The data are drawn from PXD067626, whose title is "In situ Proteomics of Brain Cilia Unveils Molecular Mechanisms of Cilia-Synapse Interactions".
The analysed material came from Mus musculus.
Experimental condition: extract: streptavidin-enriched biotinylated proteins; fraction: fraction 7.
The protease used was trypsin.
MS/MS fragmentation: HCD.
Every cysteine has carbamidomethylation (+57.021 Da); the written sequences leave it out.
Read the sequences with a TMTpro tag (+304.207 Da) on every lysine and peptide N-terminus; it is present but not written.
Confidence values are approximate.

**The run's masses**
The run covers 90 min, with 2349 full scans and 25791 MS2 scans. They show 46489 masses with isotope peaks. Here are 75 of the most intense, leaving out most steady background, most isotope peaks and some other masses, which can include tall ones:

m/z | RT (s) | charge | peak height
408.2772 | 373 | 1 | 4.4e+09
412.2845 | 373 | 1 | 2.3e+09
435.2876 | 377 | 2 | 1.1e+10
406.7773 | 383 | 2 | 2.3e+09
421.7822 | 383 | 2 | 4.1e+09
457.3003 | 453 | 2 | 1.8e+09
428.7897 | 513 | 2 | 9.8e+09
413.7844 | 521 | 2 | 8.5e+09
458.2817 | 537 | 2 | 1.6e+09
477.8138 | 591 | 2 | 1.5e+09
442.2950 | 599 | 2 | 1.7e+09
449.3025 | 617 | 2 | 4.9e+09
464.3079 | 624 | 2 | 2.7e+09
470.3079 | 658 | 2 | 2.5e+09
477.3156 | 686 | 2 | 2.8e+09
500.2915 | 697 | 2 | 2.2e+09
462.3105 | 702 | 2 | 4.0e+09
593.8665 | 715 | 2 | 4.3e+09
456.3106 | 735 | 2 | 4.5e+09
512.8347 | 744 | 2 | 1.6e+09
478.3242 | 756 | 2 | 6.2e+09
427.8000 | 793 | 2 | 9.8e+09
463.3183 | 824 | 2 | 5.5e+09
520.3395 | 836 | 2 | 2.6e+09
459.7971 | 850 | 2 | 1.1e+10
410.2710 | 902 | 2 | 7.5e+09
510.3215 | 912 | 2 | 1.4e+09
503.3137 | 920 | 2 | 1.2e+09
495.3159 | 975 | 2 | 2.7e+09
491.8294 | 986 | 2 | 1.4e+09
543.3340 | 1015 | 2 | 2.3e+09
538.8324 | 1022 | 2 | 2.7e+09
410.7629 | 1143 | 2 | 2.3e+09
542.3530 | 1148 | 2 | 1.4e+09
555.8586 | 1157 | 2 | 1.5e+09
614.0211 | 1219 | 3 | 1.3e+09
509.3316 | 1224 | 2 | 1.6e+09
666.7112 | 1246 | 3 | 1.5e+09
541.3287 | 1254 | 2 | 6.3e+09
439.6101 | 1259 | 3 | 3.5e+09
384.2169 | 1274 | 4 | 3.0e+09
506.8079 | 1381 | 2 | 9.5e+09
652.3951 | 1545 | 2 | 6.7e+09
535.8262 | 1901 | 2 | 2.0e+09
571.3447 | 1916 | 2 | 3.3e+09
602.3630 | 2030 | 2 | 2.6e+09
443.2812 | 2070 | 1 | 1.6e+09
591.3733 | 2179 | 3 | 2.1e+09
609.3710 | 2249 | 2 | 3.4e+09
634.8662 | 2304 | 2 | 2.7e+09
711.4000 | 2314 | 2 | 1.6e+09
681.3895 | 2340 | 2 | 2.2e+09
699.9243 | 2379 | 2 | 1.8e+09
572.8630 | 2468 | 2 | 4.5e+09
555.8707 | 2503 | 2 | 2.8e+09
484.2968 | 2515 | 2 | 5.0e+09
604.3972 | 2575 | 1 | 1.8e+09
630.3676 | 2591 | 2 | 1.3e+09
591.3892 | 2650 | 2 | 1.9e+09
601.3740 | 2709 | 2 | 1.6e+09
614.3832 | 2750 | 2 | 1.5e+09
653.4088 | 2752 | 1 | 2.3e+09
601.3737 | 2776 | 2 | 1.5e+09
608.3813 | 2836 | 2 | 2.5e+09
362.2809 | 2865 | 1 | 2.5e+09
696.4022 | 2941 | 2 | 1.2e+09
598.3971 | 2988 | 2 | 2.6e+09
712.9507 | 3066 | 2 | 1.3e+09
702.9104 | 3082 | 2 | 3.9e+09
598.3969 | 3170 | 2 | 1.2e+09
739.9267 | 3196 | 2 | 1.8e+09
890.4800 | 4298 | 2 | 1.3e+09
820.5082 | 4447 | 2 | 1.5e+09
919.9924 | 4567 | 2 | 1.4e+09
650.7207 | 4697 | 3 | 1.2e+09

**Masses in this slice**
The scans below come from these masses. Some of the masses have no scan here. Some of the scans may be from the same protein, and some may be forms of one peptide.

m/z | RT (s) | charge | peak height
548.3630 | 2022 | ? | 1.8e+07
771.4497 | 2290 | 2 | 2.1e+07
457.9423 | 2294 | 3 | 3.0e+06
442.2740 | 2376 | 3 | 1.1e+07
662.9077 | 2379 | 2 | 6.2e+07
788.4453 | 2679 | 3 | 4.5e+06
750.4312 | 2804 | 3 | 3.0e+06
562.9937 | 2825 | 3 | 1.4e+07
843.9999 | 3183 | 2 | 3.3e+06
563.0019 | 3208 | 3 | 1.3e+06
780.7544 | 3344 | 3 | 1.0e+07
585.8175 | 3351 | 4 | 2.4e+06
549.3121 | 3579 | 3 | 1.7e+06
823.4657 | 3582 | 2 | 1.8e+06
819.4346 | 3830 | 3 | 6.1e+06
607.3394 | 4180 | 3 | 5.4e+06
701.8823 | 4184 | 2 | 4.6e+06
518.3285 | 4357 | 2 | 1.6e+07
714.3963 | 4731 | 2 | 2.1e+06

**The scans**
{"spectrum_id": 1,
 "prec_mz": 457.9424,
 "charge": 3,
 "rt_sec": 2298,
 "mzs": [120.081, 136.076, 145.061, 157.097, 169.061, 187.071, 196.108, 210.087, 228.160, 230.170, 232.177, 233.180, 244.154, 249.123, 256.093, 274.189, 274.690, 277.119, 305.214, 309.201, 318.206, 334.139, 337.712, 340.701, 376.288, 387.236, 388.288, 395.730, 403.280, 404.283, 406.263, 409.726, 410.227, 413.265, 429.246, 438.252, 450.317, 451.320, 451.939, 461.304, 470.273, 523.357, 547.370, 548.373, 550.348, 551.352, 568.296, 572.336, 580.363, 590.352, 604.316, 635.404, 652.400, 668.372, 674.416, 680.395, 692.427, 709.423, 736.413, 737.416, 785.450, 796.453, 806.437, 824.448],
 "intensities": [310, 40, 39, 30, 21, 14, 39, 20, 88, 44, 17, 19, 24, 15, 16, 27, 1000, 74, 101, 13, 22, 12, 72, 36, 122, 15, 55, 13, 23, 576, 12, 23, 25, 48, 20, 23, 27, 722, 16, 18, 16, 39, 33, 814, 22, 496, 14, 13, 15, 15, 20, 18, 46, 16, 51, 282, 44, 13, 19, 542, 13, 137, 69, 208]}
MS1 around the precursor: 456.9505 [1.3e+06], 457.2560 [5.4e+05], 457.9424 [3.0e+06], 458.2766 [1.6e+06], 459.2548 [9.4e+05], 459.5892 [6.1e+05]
Best candidate: VFEGSPK (very high, 99%)
From: Neutral cholesterol ester hydrolase 1 (Nceh1, Q8BLF1)
Explained peaks: y(2)²⁺ (274.69); y(2) (548.37); y(1) (451.32); b(1) (404.28); b(4) (737.42); b(2) (551.35); imm(F) (120.08); b(3) (680.40); b(5) (824.45); a(5) (796.45); a(1) (376.29); whole tag (305.21); internal FE (277.12); y(4)-H2O²⁺ (337.71); b(5)-H2O (806.44); y(4)-H2O (674.42); a(3) (652.40); y(4) (692.43); a(2) (523.36); internal GS (145.06); y(3)²⁺ (318.21); internal EG-H2O (169.06); y(3) (635.40); precursor-H2O³⁺ (451.94); internal FE-CO (249.12); internal EG (187.07); y(3)-H2O²⁺ (309.20); a(4) (709.42); internal FEG (334.14)

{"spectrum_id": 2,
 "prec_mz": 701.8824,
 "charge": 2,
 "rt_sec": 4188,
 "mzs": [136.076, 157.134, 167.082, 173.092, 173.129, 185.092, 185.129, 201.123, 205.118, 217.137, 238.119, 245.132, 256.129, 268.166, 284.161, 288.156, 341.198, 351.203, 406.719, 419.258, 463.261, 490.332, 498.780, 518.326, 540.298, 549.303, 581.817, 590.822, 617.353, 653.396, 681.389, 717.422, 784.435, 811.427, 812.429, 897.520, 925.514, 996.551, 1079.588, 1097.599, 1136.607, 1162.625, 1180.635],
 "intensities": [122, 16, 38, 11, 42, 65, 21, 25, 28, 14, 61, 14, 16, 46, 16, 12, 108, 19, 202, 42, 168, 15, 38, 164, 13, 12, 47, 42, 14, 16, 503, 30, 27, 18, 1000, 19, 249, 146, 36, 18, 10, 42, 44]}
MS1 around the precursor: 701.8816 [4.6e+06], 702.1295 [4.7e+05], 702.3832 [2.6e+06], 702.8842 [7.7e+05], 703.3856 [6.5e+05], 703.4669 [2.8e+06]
Best candidate: NVYMLATTVS (very high, 99%)
From: Glucose 1,6-bisphosphate synthase (Pgm2l1, Q8CAA7)
Explained peaks: b(4) (812.43); b(3) (681.39); b(5) (925.51); b(2) (518.33); b(6) (996.55); imm(Y) (136.08); b(8)-H2O (1180.64); internal TV-CO (173.13); b(1) (419.26); b(7)-H2O (1079.59); y(2) (205.12); a(4) (784.44); internal TV (201.12); internal LA (185.13); a(5) (897.52); b(7) (1097.60); a(3) (653.40); internal LA-CO (157.13); a(2) (490.33); internal ML (245.13); internal ML-CO (217.14); y(3)-H2O (288.16); internal AT (173.09)

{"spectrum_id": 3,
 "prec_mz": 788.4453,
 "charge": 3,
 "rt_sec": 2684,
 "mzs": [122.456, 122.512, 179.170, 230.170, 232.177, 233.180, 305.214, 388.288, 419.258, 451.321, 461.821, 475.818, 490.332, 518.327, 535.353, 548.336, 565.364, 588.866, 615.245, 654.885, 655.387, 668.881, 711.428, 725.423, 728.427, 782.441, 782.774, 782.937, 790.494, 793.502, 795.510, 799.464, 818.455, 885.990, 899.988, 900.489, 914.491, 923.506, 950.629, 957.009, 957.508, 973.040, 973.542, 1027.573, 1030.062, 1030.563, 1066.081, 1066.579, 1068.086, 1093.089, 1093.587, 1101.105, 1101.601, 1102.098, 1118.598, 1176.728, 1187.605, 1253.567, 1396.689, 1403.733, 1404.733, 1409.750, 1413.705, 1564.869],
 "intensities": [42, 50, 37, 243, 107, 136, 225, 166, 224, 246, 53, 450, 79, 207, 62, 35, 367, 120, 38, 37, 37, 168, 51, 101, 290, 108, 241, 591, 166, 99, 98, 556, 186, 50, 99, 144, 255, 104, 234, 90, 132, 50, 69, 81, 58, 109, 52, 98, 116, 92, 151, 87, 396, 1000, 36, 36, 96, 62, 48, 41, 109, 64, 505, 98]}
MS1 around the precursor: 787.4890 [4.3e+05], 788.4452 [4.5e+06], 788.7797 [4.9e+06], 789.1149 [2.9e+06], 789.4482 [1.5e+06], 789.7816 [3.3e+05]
Best candidate: NVKPECLDAYNK (very high, 99%)
From: Protein NipSnap homolog 2 (Nipsnap2, O55126)
Explained peaks: b(8)²⁺ (782.94); y(4) (799.46); y(9) (1413.71); b(3)²⁺ (475.82); y(2) (565.36); y(3) (728.43); y(5) (914.49); y(1) (451.32); precursor-NH3³⁺ (782.77); b(3) (950.63); whole tag (305.21); b(1) (419.26); b(2) (518.33); b(9)²⁺ (818.46); b(6)²⁺ (668.88); b(10)²⁺ M+1 (900.49); b(11)²⁺ M+1 (957.51); b(5)²⁺ (588.87); precursor-H2O³⁺ (782.44); y(10)²⁺ (923.51); b(7)²⁺ (725.42); b(10)²⁺ (899.99); b(8) (1564.87); y(7) (1187.61); b(11)²⁺ (957.01); y(6) (1027.57); a(2) (490.33); y(11)²⁺ M+1 (973.54); y(11)²⁺ (973.04); internal PECLD (615.25); b(5) (1176.73); y(2)-NH3 (548.34)

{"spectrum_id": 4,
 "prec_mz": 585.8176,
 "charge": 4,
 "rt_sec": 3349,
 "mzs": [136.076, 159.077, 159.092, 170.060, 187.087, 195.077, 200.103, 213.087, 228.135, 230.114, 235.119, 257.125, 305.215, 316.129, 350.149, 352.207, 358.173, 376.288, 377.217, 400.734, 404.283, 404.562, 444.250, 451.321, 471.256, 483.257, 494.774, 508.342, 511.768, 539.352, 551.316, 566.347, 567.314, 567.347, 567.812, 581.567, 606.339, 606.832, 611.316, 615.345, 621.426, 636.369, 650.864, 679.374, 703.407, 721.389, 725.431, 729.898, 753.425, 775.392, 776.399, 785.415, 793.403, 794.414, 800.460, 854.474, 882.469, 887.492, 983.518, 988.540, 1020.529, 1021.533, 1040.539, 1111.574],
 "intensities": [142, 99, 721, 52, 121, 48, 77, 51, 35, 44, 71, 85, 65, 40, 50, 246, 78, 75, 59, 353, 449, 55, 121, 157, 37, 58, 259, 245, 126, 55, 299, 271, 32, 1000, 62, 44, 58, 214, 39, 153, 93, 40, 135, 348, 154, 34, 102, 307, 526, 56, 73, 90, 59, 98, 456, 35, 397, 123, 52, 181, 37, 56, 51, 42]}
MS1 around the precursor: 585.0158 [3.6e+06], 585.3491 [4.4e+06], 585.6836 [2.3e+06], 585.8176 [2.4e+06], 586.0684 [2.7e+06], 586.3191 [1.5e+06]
Best candidate: VYWETGAQITSPHDK (very high, 99%)
From: Glucose 1,6-bisphosphate synthase (Pgm2l1, Q8CAA7)
Explained peaks: b(2) (567.35); imm(W) (159.09); b(3) (753.43); y(4) (800.46); b(1) (404.28); b(4) (882.47); y(4)²⁺ (400.73); y(10)²⁺ (679.37); y(11)²⁺ (729.90); y(7)²⁺ (551.32); y(2) (566.35); y(6)²⁺ (494.77); y(3)²⁺ (352.21); y(8)-NH3²⁺ (606.83); y(6) (988.54); y(1) (451.32); y(3) (703.41); y(8)²⁺ (615.35); imm(Y) (136.08); y(9)²⁺ (650.86); y(5) (887.49); y(5)²⁺ (444.25); a(3) (725.43); internal TG (159.08); y(12)²⁺ (794.41); y(12)-H2O²⁺ (785.42); internal GAQ (257.13); internal TGAQ (358.17); internal AQ (200.10); a(1) (376.29); internal PH (235.12); whole tag (305.22); y(8)-H2O²⁺ (606.34); a(2) (539.35); b(5) (983.52); b(6) (1040.54); internal YW (350.15); internal TGA (230.11); precursor-NH3⁴⁺ (581.57); b(7) (1111.57); internal WE (316.13); a(4) (854.47); y(11)-NH3²⁺ (721.39)

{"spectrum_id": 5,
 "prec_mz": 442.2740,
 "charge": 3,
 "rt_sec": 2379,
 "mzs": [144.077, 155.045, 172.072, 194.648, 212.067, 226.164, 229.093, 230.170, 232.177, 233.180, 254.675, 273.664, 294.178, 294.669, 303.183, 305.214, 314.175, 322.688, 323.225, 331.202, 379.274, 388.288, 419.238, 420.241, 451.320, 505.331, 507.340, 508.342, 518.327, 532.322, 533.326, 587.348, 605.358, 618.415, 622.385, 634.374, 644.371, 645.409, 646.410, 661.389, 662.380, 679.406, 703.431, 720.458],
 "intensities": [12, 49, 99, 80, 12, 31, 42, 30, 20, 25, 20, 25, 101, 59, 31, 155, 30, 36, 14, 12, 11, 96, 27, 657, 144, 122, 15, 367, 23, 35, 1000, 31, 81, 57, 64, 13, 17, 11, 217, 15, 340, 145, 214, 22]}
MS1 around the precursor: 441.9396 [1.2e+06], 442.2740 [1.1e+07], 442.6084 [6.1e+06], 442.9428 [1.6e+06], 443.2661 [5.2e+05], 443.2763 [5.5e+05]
Best candidate: DLLGNGK (very high, 99%)
From: Glucose 1,6-bisphosphate synthase (Pgm2l1, Q8CAA7)
Explained peaks: b(2) (533.33); b(1) (420.24); y(2) (508.34); y(4)-NH3 (662.38); b(3) (646.41); b(4) (703.43); whole tag (305.21); y(4) (679.41); y(1) (451.32); a(2) (505.33); internal GN (172.07); y(3)-NH3 (605.36); y(3) (622.39); a(3) (618.42); internal GNG (229.09); y(1)²⁺ (226.16); y(3)-NH3²⁺ (303.18); y(2)²⁺ (254.68); internal GN-CO (144.08)

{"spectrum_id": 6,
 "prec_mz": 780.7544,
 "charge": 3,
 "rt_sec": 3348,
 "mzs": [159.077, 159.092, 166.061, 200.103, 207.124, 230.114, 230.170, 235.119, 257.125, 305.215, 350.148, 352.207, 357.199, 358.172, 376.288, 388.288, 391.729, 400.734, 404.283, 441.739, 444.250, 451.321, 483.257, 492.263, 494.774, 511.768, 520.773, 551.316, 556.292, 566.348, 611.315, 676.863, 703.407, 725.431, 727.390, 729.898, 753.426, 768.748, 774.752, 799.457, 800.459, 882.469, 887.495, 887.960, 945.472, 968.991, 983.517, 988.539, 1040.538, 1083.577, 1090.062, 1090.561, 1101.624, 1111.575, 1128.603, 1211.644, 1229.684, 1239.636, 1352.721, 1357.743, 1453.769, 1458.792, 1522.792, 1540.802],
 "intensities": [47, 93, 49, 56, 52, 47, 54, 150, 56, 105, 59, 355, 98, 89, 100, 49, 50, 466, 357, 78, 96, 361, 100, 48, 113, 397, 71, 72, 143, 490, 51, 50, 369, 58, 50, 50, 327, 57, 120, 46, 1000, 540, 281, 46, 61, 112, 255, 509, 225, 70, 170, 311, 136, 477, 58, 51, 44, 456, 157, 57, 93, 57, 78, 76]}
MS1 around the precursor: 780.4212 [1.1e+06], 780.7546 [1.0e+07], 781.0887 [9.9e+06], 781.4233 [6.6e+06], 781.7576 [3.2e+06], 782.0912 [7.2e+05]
Same neutral mass as scan 4, at another charge and at about the same time. Shared peaks include that scan's y(4), y(4)²⁺, y(5), y(5)²⁺, y(6), y(6)²⁺, y(7)²⁺ and y(11)²⁺.
Best candidate: VYWETGAQITSPHDK (very high, 99%)
From: Glucose 1,6-bisphosphate synthase (Pgm2l1, Q8CAA7)
Explained peaks: y(4) (800.46); b(4) (882.47); y(6) (988.54); y(2) (566.35); b(7) (1111.58); y(4)²⁺ (400.73); b(8) (1239.64); y(3) (703.41); y(1) (451.32); b(1) (404.28); y(3)²⁺ (352.21); b(3) (753.43); y(5) (887.50); b(5) (983.52); b(6) (1040.54); b(9) (1352.72); internal PH (235.12); y(7) (1101.62); precursor-H2O³⁺ (774.75); y(6)²⁺ (494.77); y(14)²⁺ (968.99); whole tag (305.22); a(1) (376.29); y(5)²⁺ (444.25); b(10) (1453.77); imm(W) (159.09); internal TGAQ (358.17); b(11)-H2O (1522.79); b(11) (1540.80); y(7)²⁺ (551.32); a(7) (1083.58); b(14)²⁺ (945.47); internal YW (350.15); a(3) (725.43); y(11) (1458.79); y(10) (1357.74); internal AQ (200.10); internal GAQ (257.13); internal PH-CO (207.12); a(8) (1211.64); y(4)-H2O²⁺ (391.73); y(11)²⁺ (729.90); internal TG (159.08); internal TGA (230.11); b(13)²⁺ (887.96); y(8) (1229.68)

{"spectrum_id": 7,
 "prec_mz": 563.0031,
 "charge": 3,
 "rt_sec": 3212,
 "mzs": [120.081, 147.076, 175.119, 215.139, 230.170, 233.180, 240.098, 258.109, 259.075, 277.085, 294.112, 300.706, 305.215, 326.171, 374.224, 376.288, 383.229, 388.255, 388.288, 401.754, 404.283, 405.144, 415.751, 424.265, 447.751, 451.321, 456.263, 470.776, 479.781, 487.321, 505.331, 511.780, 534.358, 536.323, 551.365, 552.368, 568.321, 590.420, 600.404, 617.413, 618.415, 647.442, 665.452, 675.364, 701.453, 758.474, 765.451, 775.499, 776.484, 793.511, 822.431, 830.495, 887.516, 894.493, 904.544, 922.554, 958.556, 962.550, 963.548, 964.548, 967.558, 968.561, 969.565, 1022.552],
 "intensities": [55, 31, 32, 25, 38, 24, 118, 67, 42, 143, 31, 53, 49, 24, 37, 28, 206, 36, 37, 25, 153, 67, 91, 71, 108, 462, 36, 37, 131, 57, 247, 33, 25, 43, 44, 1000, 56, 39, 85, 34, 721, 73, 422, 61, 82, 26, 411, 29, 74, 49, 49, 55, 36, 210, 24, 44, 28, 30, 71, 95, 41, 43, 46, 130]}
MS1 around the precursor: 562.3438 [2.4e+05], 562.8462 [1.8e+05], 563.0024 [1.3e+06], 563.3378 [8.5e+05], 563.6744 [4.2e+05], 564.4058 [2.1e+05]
Best candidate: VTLM(ox)EQLTK (very high, 99%)
From: Glucose 1,6-bisphosphate synthase (Pgm2l1, Q8CAA7)
Explained peaks: y(2) (552.37); b(3) (618.42); y(1) (451.32); y(3) (665.45); b(4) (765.45); b(2) (505.33); b(5) (894.49); b(1) (404.28); internal M(ox)E (277.09); b(6) (1022.55); internal EQ-H2O (240.10); b(3)-H2O (600.40); b(4)-CH4SO (701.45); y(4)-NH3 (776.48); y(3)-H2O (647.44); internal EQ (258.11); internal M(ox)EQ (405.14); b(2)-H2O (487.32); b(5)-CH4SO (830.50); y(4) (793.51); whole tag (305.22); y(5) (922.55); internal M(ox)E-H2O (259.08); a(3) (590.42); y(4)-H2O²⁺ (388.26); y(4)-H2O (775.50); a(1) (376.29); b(6)-CH4SO (958.56); y(2)-H2O (534.36); internal TL (215.14); y(5)-H2O (904.54)

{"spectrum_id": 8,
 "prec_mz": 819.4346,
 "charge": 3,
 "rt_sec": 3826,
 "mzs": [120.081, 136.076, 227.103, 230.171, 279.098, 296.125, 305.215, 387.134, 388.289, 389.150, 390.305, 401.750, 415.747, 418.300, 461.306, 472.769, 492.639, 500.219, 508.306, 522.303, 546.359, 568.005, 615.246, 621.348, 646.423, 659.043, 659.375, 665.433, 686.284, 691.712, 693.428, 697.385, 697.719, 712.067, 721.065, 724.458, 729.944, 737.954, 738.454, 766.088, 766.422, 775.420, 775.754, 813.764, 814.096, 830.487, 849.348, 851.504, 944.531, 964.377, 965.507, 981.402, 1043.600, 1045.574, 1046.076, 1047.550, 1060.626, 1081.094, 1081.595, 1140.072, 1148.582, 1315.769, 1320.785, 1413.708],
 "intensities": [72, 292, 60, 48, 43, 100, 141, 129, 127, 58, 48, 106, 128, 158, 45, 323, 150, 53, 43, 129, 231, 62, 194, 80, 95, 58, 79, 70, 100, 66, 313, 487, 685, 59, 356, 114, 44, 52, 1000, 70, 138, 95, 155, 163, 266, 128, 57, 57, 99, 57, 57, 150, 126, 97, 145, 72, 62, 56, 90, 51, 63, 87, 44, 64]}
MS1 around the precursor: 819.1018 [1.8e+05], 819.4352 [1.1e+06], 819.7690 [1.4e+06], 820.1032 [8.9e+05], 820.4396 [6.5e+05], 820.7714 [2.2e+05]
Best candidate: LQFHNVKPECLDAYN (moderate, 75%); else IQFHNVKPECLDAYN (very low, 25%)
The I/L forms fit the peaks equally well.
From: Protein NipSnap homolog 2 (Nipsnap2, O55126) (or a close relative)
Explained peaks (top candidate): b(7)²⁺ (738.45); b(5)²⁺ (472.77); b(3) (693.43); imm(Y) (136.08); precursor-NH3³⁺ M+1 (814.10); b(2) (546.36); internal PECLD (615.25); precursor-NH3³⁺ (813.76); b(1) (418.30); y(8) (981.40); b(12)²⁺ M+1 (1046.08); whole tag (305.22); internal PEC (387.13); b(6)²⁺ (522.30); b(4)²⁺ (415.75); b(4) (830.49); b(6) (1043.60); y(2) (296.13); internal PECLDA (686.28); b(5) (944.53); b(12)²⁺ (1045.57); internal NVK (646.42); b(13)²⁺ M+1 (1081.60); imm(F) (120.08); a(3) (665.43); y(9) (1413.71); internal PE (227.10); internal CLD (389.15); y(8)-NH3 (964.38); b(9)²⁺ (851.50); b(13)²⁺ (1081.09); internal PECL (500.22); a(1) (390.31); b(7)-NH3²⁺ (729.94); y(2)-NH3 (279.10)

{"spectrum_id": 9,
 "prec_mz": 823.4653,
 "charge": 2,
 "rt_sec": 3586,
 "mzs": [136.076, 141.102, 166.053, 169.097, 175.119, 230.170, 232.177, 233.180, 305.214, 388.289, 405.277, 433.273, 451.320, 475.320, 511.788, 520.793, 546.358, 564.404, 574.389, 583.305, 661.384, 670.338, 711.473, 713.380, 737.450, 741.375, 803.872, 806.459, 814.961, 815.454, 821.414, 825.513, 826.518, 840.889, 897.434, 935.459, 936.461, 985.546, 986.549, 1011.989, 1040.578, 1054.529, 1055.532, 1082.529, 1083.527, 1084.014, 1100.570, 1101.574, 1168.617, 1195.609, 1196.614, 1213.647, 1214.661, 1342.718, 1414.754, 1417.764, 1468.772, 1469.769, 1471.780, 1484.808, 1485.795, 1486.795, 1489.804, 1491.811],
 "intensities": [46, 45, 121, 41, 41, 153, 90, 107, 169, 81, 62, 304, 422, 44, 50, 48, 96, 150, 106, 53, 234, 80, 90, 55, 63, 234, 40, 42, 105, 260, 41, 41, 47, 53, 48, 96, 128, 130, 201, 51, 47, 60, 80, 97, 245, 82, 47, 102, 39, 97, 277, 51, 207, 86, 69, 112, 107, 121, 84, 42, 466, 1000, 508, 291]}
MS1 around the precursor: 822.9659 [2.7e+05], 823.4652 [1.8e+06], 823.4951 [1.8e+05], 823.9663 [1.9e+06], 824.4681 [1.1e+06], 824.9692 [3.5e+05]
Best candidate: QLDCNFLK (very high, 99%)
From: 26S proteasome regulatory subunit 10B (Psmc6, P62334)
Explained peaks: y(1) (451.32); b(1) (433.27); b(3) (661.38); whole tag (305.21); y(2) (564.40); y(5) (985.55); b(7) (1195.61); b(6) (1082.53); b(5) (935.46); b(2) (546.36); y(3) (711.47); a(1) (405.28); a(6) (1054.53); y(7) (1213.65); y(6) (1100.57); b(4) (821.41); y(4) (825.51)

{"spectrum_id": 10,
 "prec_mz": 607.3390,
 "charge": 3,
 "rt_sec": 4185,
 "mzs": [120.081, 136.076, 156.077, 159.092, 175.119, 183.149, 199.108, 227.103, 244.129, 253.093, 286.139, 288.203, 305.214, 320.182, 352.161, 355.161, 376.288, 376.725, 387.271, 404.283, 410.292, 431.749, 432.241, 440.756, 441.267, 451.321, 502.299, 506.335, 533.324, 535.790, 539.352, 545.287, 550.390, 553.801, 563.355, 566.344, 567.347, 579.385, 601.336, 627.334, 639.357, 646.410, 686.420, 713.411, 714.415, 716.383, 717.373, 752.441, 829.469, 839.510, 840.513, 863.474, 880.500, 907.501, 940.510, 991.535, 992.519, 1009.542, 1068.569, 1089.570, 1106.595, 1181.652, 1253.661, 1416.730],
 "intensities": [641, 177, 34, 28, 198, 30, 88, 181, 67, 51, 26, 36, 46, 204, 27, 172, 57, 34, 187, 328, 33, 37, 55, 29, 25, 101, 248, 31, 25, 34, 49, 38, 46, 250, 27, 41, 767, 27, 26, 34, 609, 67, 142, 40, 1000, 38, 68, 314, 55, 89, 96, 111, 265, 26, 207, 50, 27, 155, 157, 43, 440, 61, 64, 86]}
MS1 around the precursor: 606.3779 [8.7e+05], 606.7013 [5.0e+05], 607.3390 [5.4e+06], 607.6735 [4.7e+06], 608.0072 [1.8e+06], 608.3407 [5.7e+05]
Best candidate: VYFPEQIHDVIR (very high, 99%)
From: Neutral cholesterol ester hydrolase 1 (Nceh1, Q8BLF1)
Explained peaks: b(3) (714.42); b(2) (567.35); imm(F) (120.08); y(5) (639.36); y(9) (1106.60); b(1) (404.28); y(6) (752.44); y(7) (880.50); y(9)²⁺ (553.80); y(4) (502.30); b(5) (940.51); y(5)²⁺ (320.18); y(1) (175.12); y(3) (387.27); internal PE (227.10); imm(Y) (136.08); internal PEQ (355.16); b(6) (1068.57); y(8) (1009.54); a(3) (686.42); y(7)-NH3 (863.47); internal PE-CO (199.11); y(11) (1416.73); b(9)²⁺ (717.37); y(10) (1253.66); b(7) (1181.65); a(1) (376.29); y(7)-NH3²⁺ (432.24); internal HD (253.09); y(8)-H2O (991.54); a(2) (539.35); whole tag (305.21); y(9)-NH3 (1089.57); y(9)-NH3²⁺ (545.29); y(7)-H2O²⁺ (431.75); y(2) (288.20); y(10)²⁺ (627.33); y(6)²⁺ (376.73); y(7)²⁺ (440.76); internal HDV (352.16); y(8)-NH3 (992.52); precursor-H2O³⁺ (601.34)

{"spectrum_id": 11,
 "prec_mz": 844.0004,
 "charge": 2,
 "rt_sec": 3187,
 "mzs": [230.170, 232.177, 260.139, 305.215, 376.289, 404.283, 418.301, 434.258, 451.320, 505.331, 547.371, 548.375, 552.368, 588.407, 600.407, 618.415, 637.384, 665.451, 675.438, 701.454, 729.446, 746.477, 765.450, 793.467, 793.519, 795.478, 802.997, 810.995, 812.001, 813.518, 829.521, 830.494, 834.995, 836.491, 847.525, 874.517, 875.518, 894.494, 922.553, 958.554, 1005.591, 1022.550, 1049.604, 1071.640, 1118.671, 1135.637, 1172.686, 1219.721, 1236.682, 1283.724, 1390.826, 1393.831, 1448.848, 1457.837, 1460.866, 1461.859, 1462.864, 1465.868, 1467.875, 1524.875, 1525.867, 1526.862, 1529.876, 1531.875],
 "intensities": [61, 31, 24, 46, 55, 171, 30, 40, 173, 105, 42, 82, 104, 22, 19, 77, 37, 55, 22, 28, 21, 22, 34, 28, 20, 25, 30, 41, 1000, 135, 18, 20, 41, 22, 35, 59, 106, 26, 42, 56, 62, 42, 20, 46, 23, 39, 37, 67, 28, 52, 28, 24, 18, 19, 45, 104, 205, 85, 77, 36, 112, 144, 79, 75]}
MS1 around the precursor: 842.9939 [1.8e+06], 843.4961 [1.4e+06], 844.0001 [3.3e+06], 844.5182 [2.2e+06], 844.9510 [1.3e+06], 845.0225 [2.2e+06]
The same neutral mass as scan 7, in a different charge state and at about the same time. The peaks in common include scan 7's b(3), b(4), b(5), b(6), y(1), y(2), y(3) and y(5).
Best candidate: VTLM(ox)EQLTK (very high, 99%)
From: Glucose 1,6-bisphosphate synthase (Pgm2l1, Q8CAA7)
Explained peaks: precursor-CH4SO²⁺ (812.00); y(1) (451.32); b(1) (404.28); b(2) (505.33); y(2) (552.37); b(3) (618.42); y(8)-CH4SO (1219.72); y(6)-CH4SO (1005.59); b(6)-CH4SO (958.55); a(1) (376.29); y(3) (665.45); y(8) (1283.72); whole tag (305.22); b(7)-CH4SO (1071.64); y(5) (922.55); b(6) (1022.55); precursor-H2O²⁺ (835.00); b(7) (1135.64); b(8)-CH4SO (1172.69); b(4) (765.45); b(8) (1236.68); b(4)-CH4SO (701.45); b(5) (894.49); y(7)-CH4SO (1118.67); b(5)-CH4SO (830.49); b(3)-H2O (600.41)

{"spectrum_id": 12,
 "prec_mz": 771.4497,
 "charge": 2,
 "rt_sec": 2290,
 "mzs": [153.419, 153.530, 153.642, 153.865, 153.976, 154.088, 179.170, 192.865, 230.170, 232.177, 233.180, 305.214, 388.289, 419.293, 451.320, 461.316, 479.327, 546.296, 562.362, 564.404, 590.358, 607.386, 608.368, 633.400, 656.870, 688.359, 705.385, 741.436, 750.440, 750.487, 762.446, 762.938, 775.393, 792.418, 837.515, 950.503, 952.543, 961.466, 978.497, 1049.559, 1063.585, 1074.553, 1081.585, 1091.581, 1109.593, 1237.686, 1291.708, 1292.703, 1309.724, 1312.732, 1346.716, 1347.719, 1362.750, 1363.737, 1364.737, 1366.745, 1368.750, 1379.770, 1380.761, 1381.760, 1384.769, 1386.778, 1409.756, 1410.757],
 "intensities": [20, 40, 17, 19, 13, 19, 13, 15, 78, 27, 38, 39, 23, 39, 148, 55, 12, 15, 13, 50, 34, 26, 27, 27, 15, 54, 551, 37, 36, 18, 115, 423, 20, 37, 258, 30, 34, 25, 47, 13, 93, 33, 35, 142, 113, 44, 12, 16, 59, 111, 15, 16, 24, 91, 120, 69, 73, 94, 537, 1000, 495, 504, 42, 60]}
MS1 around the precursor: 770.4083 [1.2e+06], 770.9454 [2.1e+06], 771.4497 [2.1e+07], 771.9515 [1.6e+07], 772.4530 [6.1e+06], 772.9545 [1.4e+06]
Best candidate: REDSWLK (very high, 99%)
From: Protein NipSnap homolog 2 (Nipsnap2, O55126)
Explained peaks: b(3) (705.39); precursor-NH3²⁺ (762.94); y(4) (837.52); y(1) (451.32); b(6) (1091.58); precursor-H2O²⁺ (762.45); y(6)-H2O (1063.59); b(1) (461.32); b(3)-NH3 (688.36); y(2) (564.40); b(5) (978.50); whole tag (305.21); b(4) (792.42); y(6) (1081.59); y(5) (952.54); b(2) (590.36); b(6)-NH3 (1074.55); a(5) (950.50); b(5)-NH3 (961.47); b(4)-NH3 (775.39); y(3) (750.49); b(6)²⁺ (546.30); a(2) (562.36)

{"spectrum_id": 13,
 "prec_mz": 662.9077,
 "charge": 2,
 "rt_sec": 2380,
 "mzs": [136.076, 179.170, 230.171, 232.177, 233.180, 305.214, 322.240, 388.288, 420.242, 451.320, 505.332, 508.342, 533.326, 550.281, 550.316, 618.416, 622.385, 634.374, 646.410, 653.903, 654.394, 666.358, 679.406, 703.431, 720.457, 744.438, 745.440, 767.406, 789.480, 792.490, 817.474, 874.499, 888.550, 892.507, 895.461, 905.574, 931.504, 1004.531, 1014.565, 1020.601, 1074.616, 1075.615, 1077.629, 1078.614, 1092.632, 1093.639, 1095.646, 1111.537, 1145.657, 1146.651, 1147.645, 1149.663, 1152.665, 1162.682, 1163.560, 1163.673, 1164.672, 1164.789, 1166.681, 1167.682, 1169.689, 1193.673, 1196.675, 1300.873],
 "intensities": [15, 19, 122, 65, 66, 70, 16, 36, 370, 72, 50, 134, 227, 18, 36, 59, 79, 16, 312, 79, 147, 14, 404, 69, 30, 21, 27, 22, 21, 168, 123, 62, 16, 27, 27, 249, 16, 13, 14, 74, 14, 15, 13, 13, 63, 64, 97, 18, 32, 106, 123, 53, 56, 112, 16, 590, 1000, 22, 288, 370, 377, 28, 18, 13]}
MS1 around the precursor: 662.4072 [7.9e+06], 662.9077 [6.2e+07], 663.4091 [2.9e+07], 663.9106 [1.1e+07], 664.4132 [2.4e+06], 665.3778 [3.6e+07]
The same neutral mass as scan 5, at another charge and at about the same time. Shared peaks include scan 5's b(1), b(2), b(3), b(4), y(1), y(2), y(3) and y(4).
Best candidate: DLLGNGK (very high, 99%)
From: Glucose 1,6-bisphosphate synthase (Pgm2l1, Q8CAA7)
Explained peaks: y(4) (679.41); b(1) (420.24); b(3) (646.41); y(6) (905.57); b(2) (533.33); y(5) (792.49); precursor-NH3²⁺ (654.39); y(2) (508.34); b(5) (817.47); precursor-H2O²⁺ (653.90); y(3) (622.39); y(1) (451.32); whole tag (305.21); b(4) (703.43); b(6) (874.50); a(3) (618.42); a(2) (505.33); a(5) (789.48); y(6)-NH3 (888.55)

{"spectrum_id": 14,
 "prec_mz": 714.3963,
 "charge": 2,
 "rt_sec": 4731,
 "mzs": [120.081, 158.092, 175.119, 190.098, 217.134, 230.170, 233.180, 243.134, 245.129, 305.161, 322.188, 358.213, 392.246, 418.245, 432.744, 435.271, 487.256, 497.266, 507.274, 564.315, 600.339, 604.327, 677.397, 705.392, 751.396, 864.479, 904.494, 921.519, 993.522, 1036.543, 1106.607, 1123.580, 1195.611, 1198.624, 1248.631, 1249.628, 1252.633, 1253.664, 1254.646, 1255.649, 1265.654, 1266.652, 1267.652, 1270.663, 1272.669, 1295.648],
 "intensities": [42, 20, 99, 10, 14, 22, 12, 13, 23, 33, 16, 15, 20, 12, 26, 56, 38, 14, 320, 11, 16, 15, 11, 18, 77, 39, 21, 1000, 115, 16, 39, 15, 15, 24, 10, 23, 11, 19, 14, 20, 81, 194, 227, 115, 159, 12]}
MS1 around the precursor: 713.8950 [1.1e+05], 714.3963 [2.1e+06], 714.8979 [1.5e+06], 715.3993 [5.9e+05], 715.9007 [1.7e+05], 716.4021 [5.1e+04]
Best candidate: SDPFLEIFR (very high, 99%)
From: Copine-4 (Cpne4, Q8BLR2)
Explained peaks: y(7) (921.52); b(2) (507.27); b(6) (993.52); y(1) (175.12); b(4) (751.40); y(3) (435.27); imm(F) (120.08); b(7) (1106.61); b(5) (864.48); internal PFLE (487.26); y(2)-NH3 (305.16); internal PF (245.13); y(7)-NH3 (904.49); b(1) (392.25); y(1)-NH3 (158.09); b(8) (1253.66); precursor-H2O²⁺ (705.39); y(2) (322.19); y(8) (1036.54); internal PFLEI (600.34); internal PFL (358.21); b(3) (604.33); internal PF-CO (217.13); internal LE (243.13); y(3)-NH3 (418.25); y(4) (564.32); y(5) (677.40)

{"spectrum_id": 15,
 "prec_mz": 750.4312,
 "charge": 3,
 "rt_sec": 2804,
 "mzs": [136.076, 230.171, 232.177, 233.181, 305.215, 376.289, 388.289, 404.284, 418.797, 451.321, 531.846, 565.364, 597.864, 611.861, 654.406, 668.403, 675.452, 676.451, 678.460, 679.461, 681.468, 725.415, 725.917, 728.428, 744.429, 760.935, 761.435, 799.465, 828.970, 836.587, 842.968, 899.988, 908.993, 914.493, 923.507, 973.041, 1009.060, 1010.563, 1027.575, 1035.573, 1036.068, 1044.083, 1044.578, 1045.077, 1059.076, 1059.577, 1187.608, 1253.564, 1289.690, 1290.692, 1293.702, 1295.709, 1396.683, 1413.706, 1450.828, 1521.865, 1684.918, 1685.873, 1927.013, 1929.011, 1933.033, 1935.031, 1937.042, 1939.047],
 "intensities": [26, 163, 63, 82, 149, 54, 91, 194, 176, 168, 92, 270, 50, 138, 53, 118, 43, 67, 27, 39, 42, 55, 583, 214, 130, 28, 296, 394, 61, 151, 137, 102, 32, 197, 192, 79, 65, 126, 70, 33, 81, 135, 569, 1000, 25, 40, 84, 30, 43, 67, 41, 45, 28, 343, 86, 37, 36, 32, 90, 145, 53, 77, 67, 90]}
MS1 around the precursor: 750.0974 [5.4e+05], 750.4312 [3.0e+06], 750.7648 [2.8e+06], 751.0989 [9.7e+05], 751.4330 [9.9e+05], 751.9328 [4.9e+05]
Compared with scan 3, the neutral mass is about 114.04 Da lighter. The peaks in common include scan 3's y(2), y(3), y(4), y(5), y(6), y(7), y(9) and y(10)²⁺. Moved by the same mass, divided by the ion's charge: that scan's b(2) to 404.28 (b(1) here), b(3) to 836.59 (b(2) here), b(3)²⁺ to 418.80 (b(2)²⁺ here), b(5)²⁺ to 531.85 (b(4)²⁺ here), b(6)²⁺ to 611.86 (b(5)²⁺ here).
Best candidate: VKPECLDAYNK (very high, 99%)
From: Protein NipSnap homolog 2 (Nipsnap2, O55126)
Explained peaks: b(7)²⁺ (725.92); y(4) (799.47); y(9) (1413.71); b(8)²⁺ (761.44); y(2) (565.36); y(3) (728.43); y(5) (914.49); b(1) (404.28); y(10)²⁺ (923.51); b(2)²⁺ (418.80); y(1) (451.32); b(2) (836.59); whole tag (305.22); b(5)²⁺ (611.86); b(9)²⁺ (842.97); precursor-H2O³⁺ (744.43); b(6)²⁺ (668.40); b(10)²⁺ (899.99); b(4)²⁺ (531.85); b(7) (1450.83); y(7) (1187.61); y(6) (1027.58); a(1) (376.29); b(8) (1521.87); b(9) (1684.92); y(9)-NH3 (1396.68); imm(Y) (136.08)

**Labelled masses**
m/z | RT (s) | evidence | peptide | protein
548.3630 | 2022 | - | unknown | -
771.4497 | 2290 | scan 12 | REDSWLK | Nipsnap2
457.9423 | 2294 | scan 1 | VFEGSPK | Nceh1
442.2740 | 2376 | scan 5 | DLLGNGK | Pgm2l1
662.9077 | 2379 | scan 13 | DLLGNGK | Pgm2l1
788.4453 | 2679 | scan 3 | NVKPECLDAYNK | Nipsnap2
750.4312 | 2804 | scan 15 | VKPECLDAYNK | Nipsnap2
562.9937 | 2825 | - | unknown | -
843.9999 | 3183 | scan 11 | VTLM(ox)EQLTK | Pgm2l1
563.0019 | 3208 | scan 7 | VTLM(ox)EQLTK | Pgm2l1
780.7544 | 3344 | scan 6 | VYWETGAQITSPHDK | Pgm2l1
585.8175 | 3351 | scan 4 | VYWETGAQITSPHDK | Pgm2l1
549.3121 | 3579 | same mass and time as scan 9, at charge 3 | QLDCNFLK | Psmc6
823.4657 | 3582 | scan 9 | QLDCNFLK | Psmc6
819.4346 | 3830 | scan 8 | LQFHNVKPECLDAYN (I or L uncertain) | Nipsnap2 (or a close relative)
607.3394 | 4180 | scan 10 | VYFPEQIHDVIR | Nceh1
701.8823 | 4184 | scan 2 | NVYMLATTVS | Pgm2l1
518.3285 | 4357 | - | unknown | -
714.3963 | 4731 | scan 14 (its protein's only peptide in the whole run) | SDPFLEIFR | Cpne4 (rests on one peptide)

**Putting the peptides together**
- Scans 1 and 10: 2 peptides of Neutral cholesterol ester hydrolase 1 (Nceh1, Q8BLF1). These scans cover residues 94-100 and 153-164 of its 408 residues.
- Scans 2, 4, 5, 6, 7, 11 and 13: 4 peptides of Glucose 1,6-bisphosphate synthase (Pgm2l1, Q8CAA7). These scans cover residues 186-200, 380-389, 420-426 and 468-476 of its 621 residues.
- Scans 3, 8, 12 and 15: 4 peptides of Protein NipSnap homolog 2 (Nipsnap2, O55126). These scans cover residues 36-42 and 71-86 of its 281 residues. 1 of the peptides could also come from a close relative.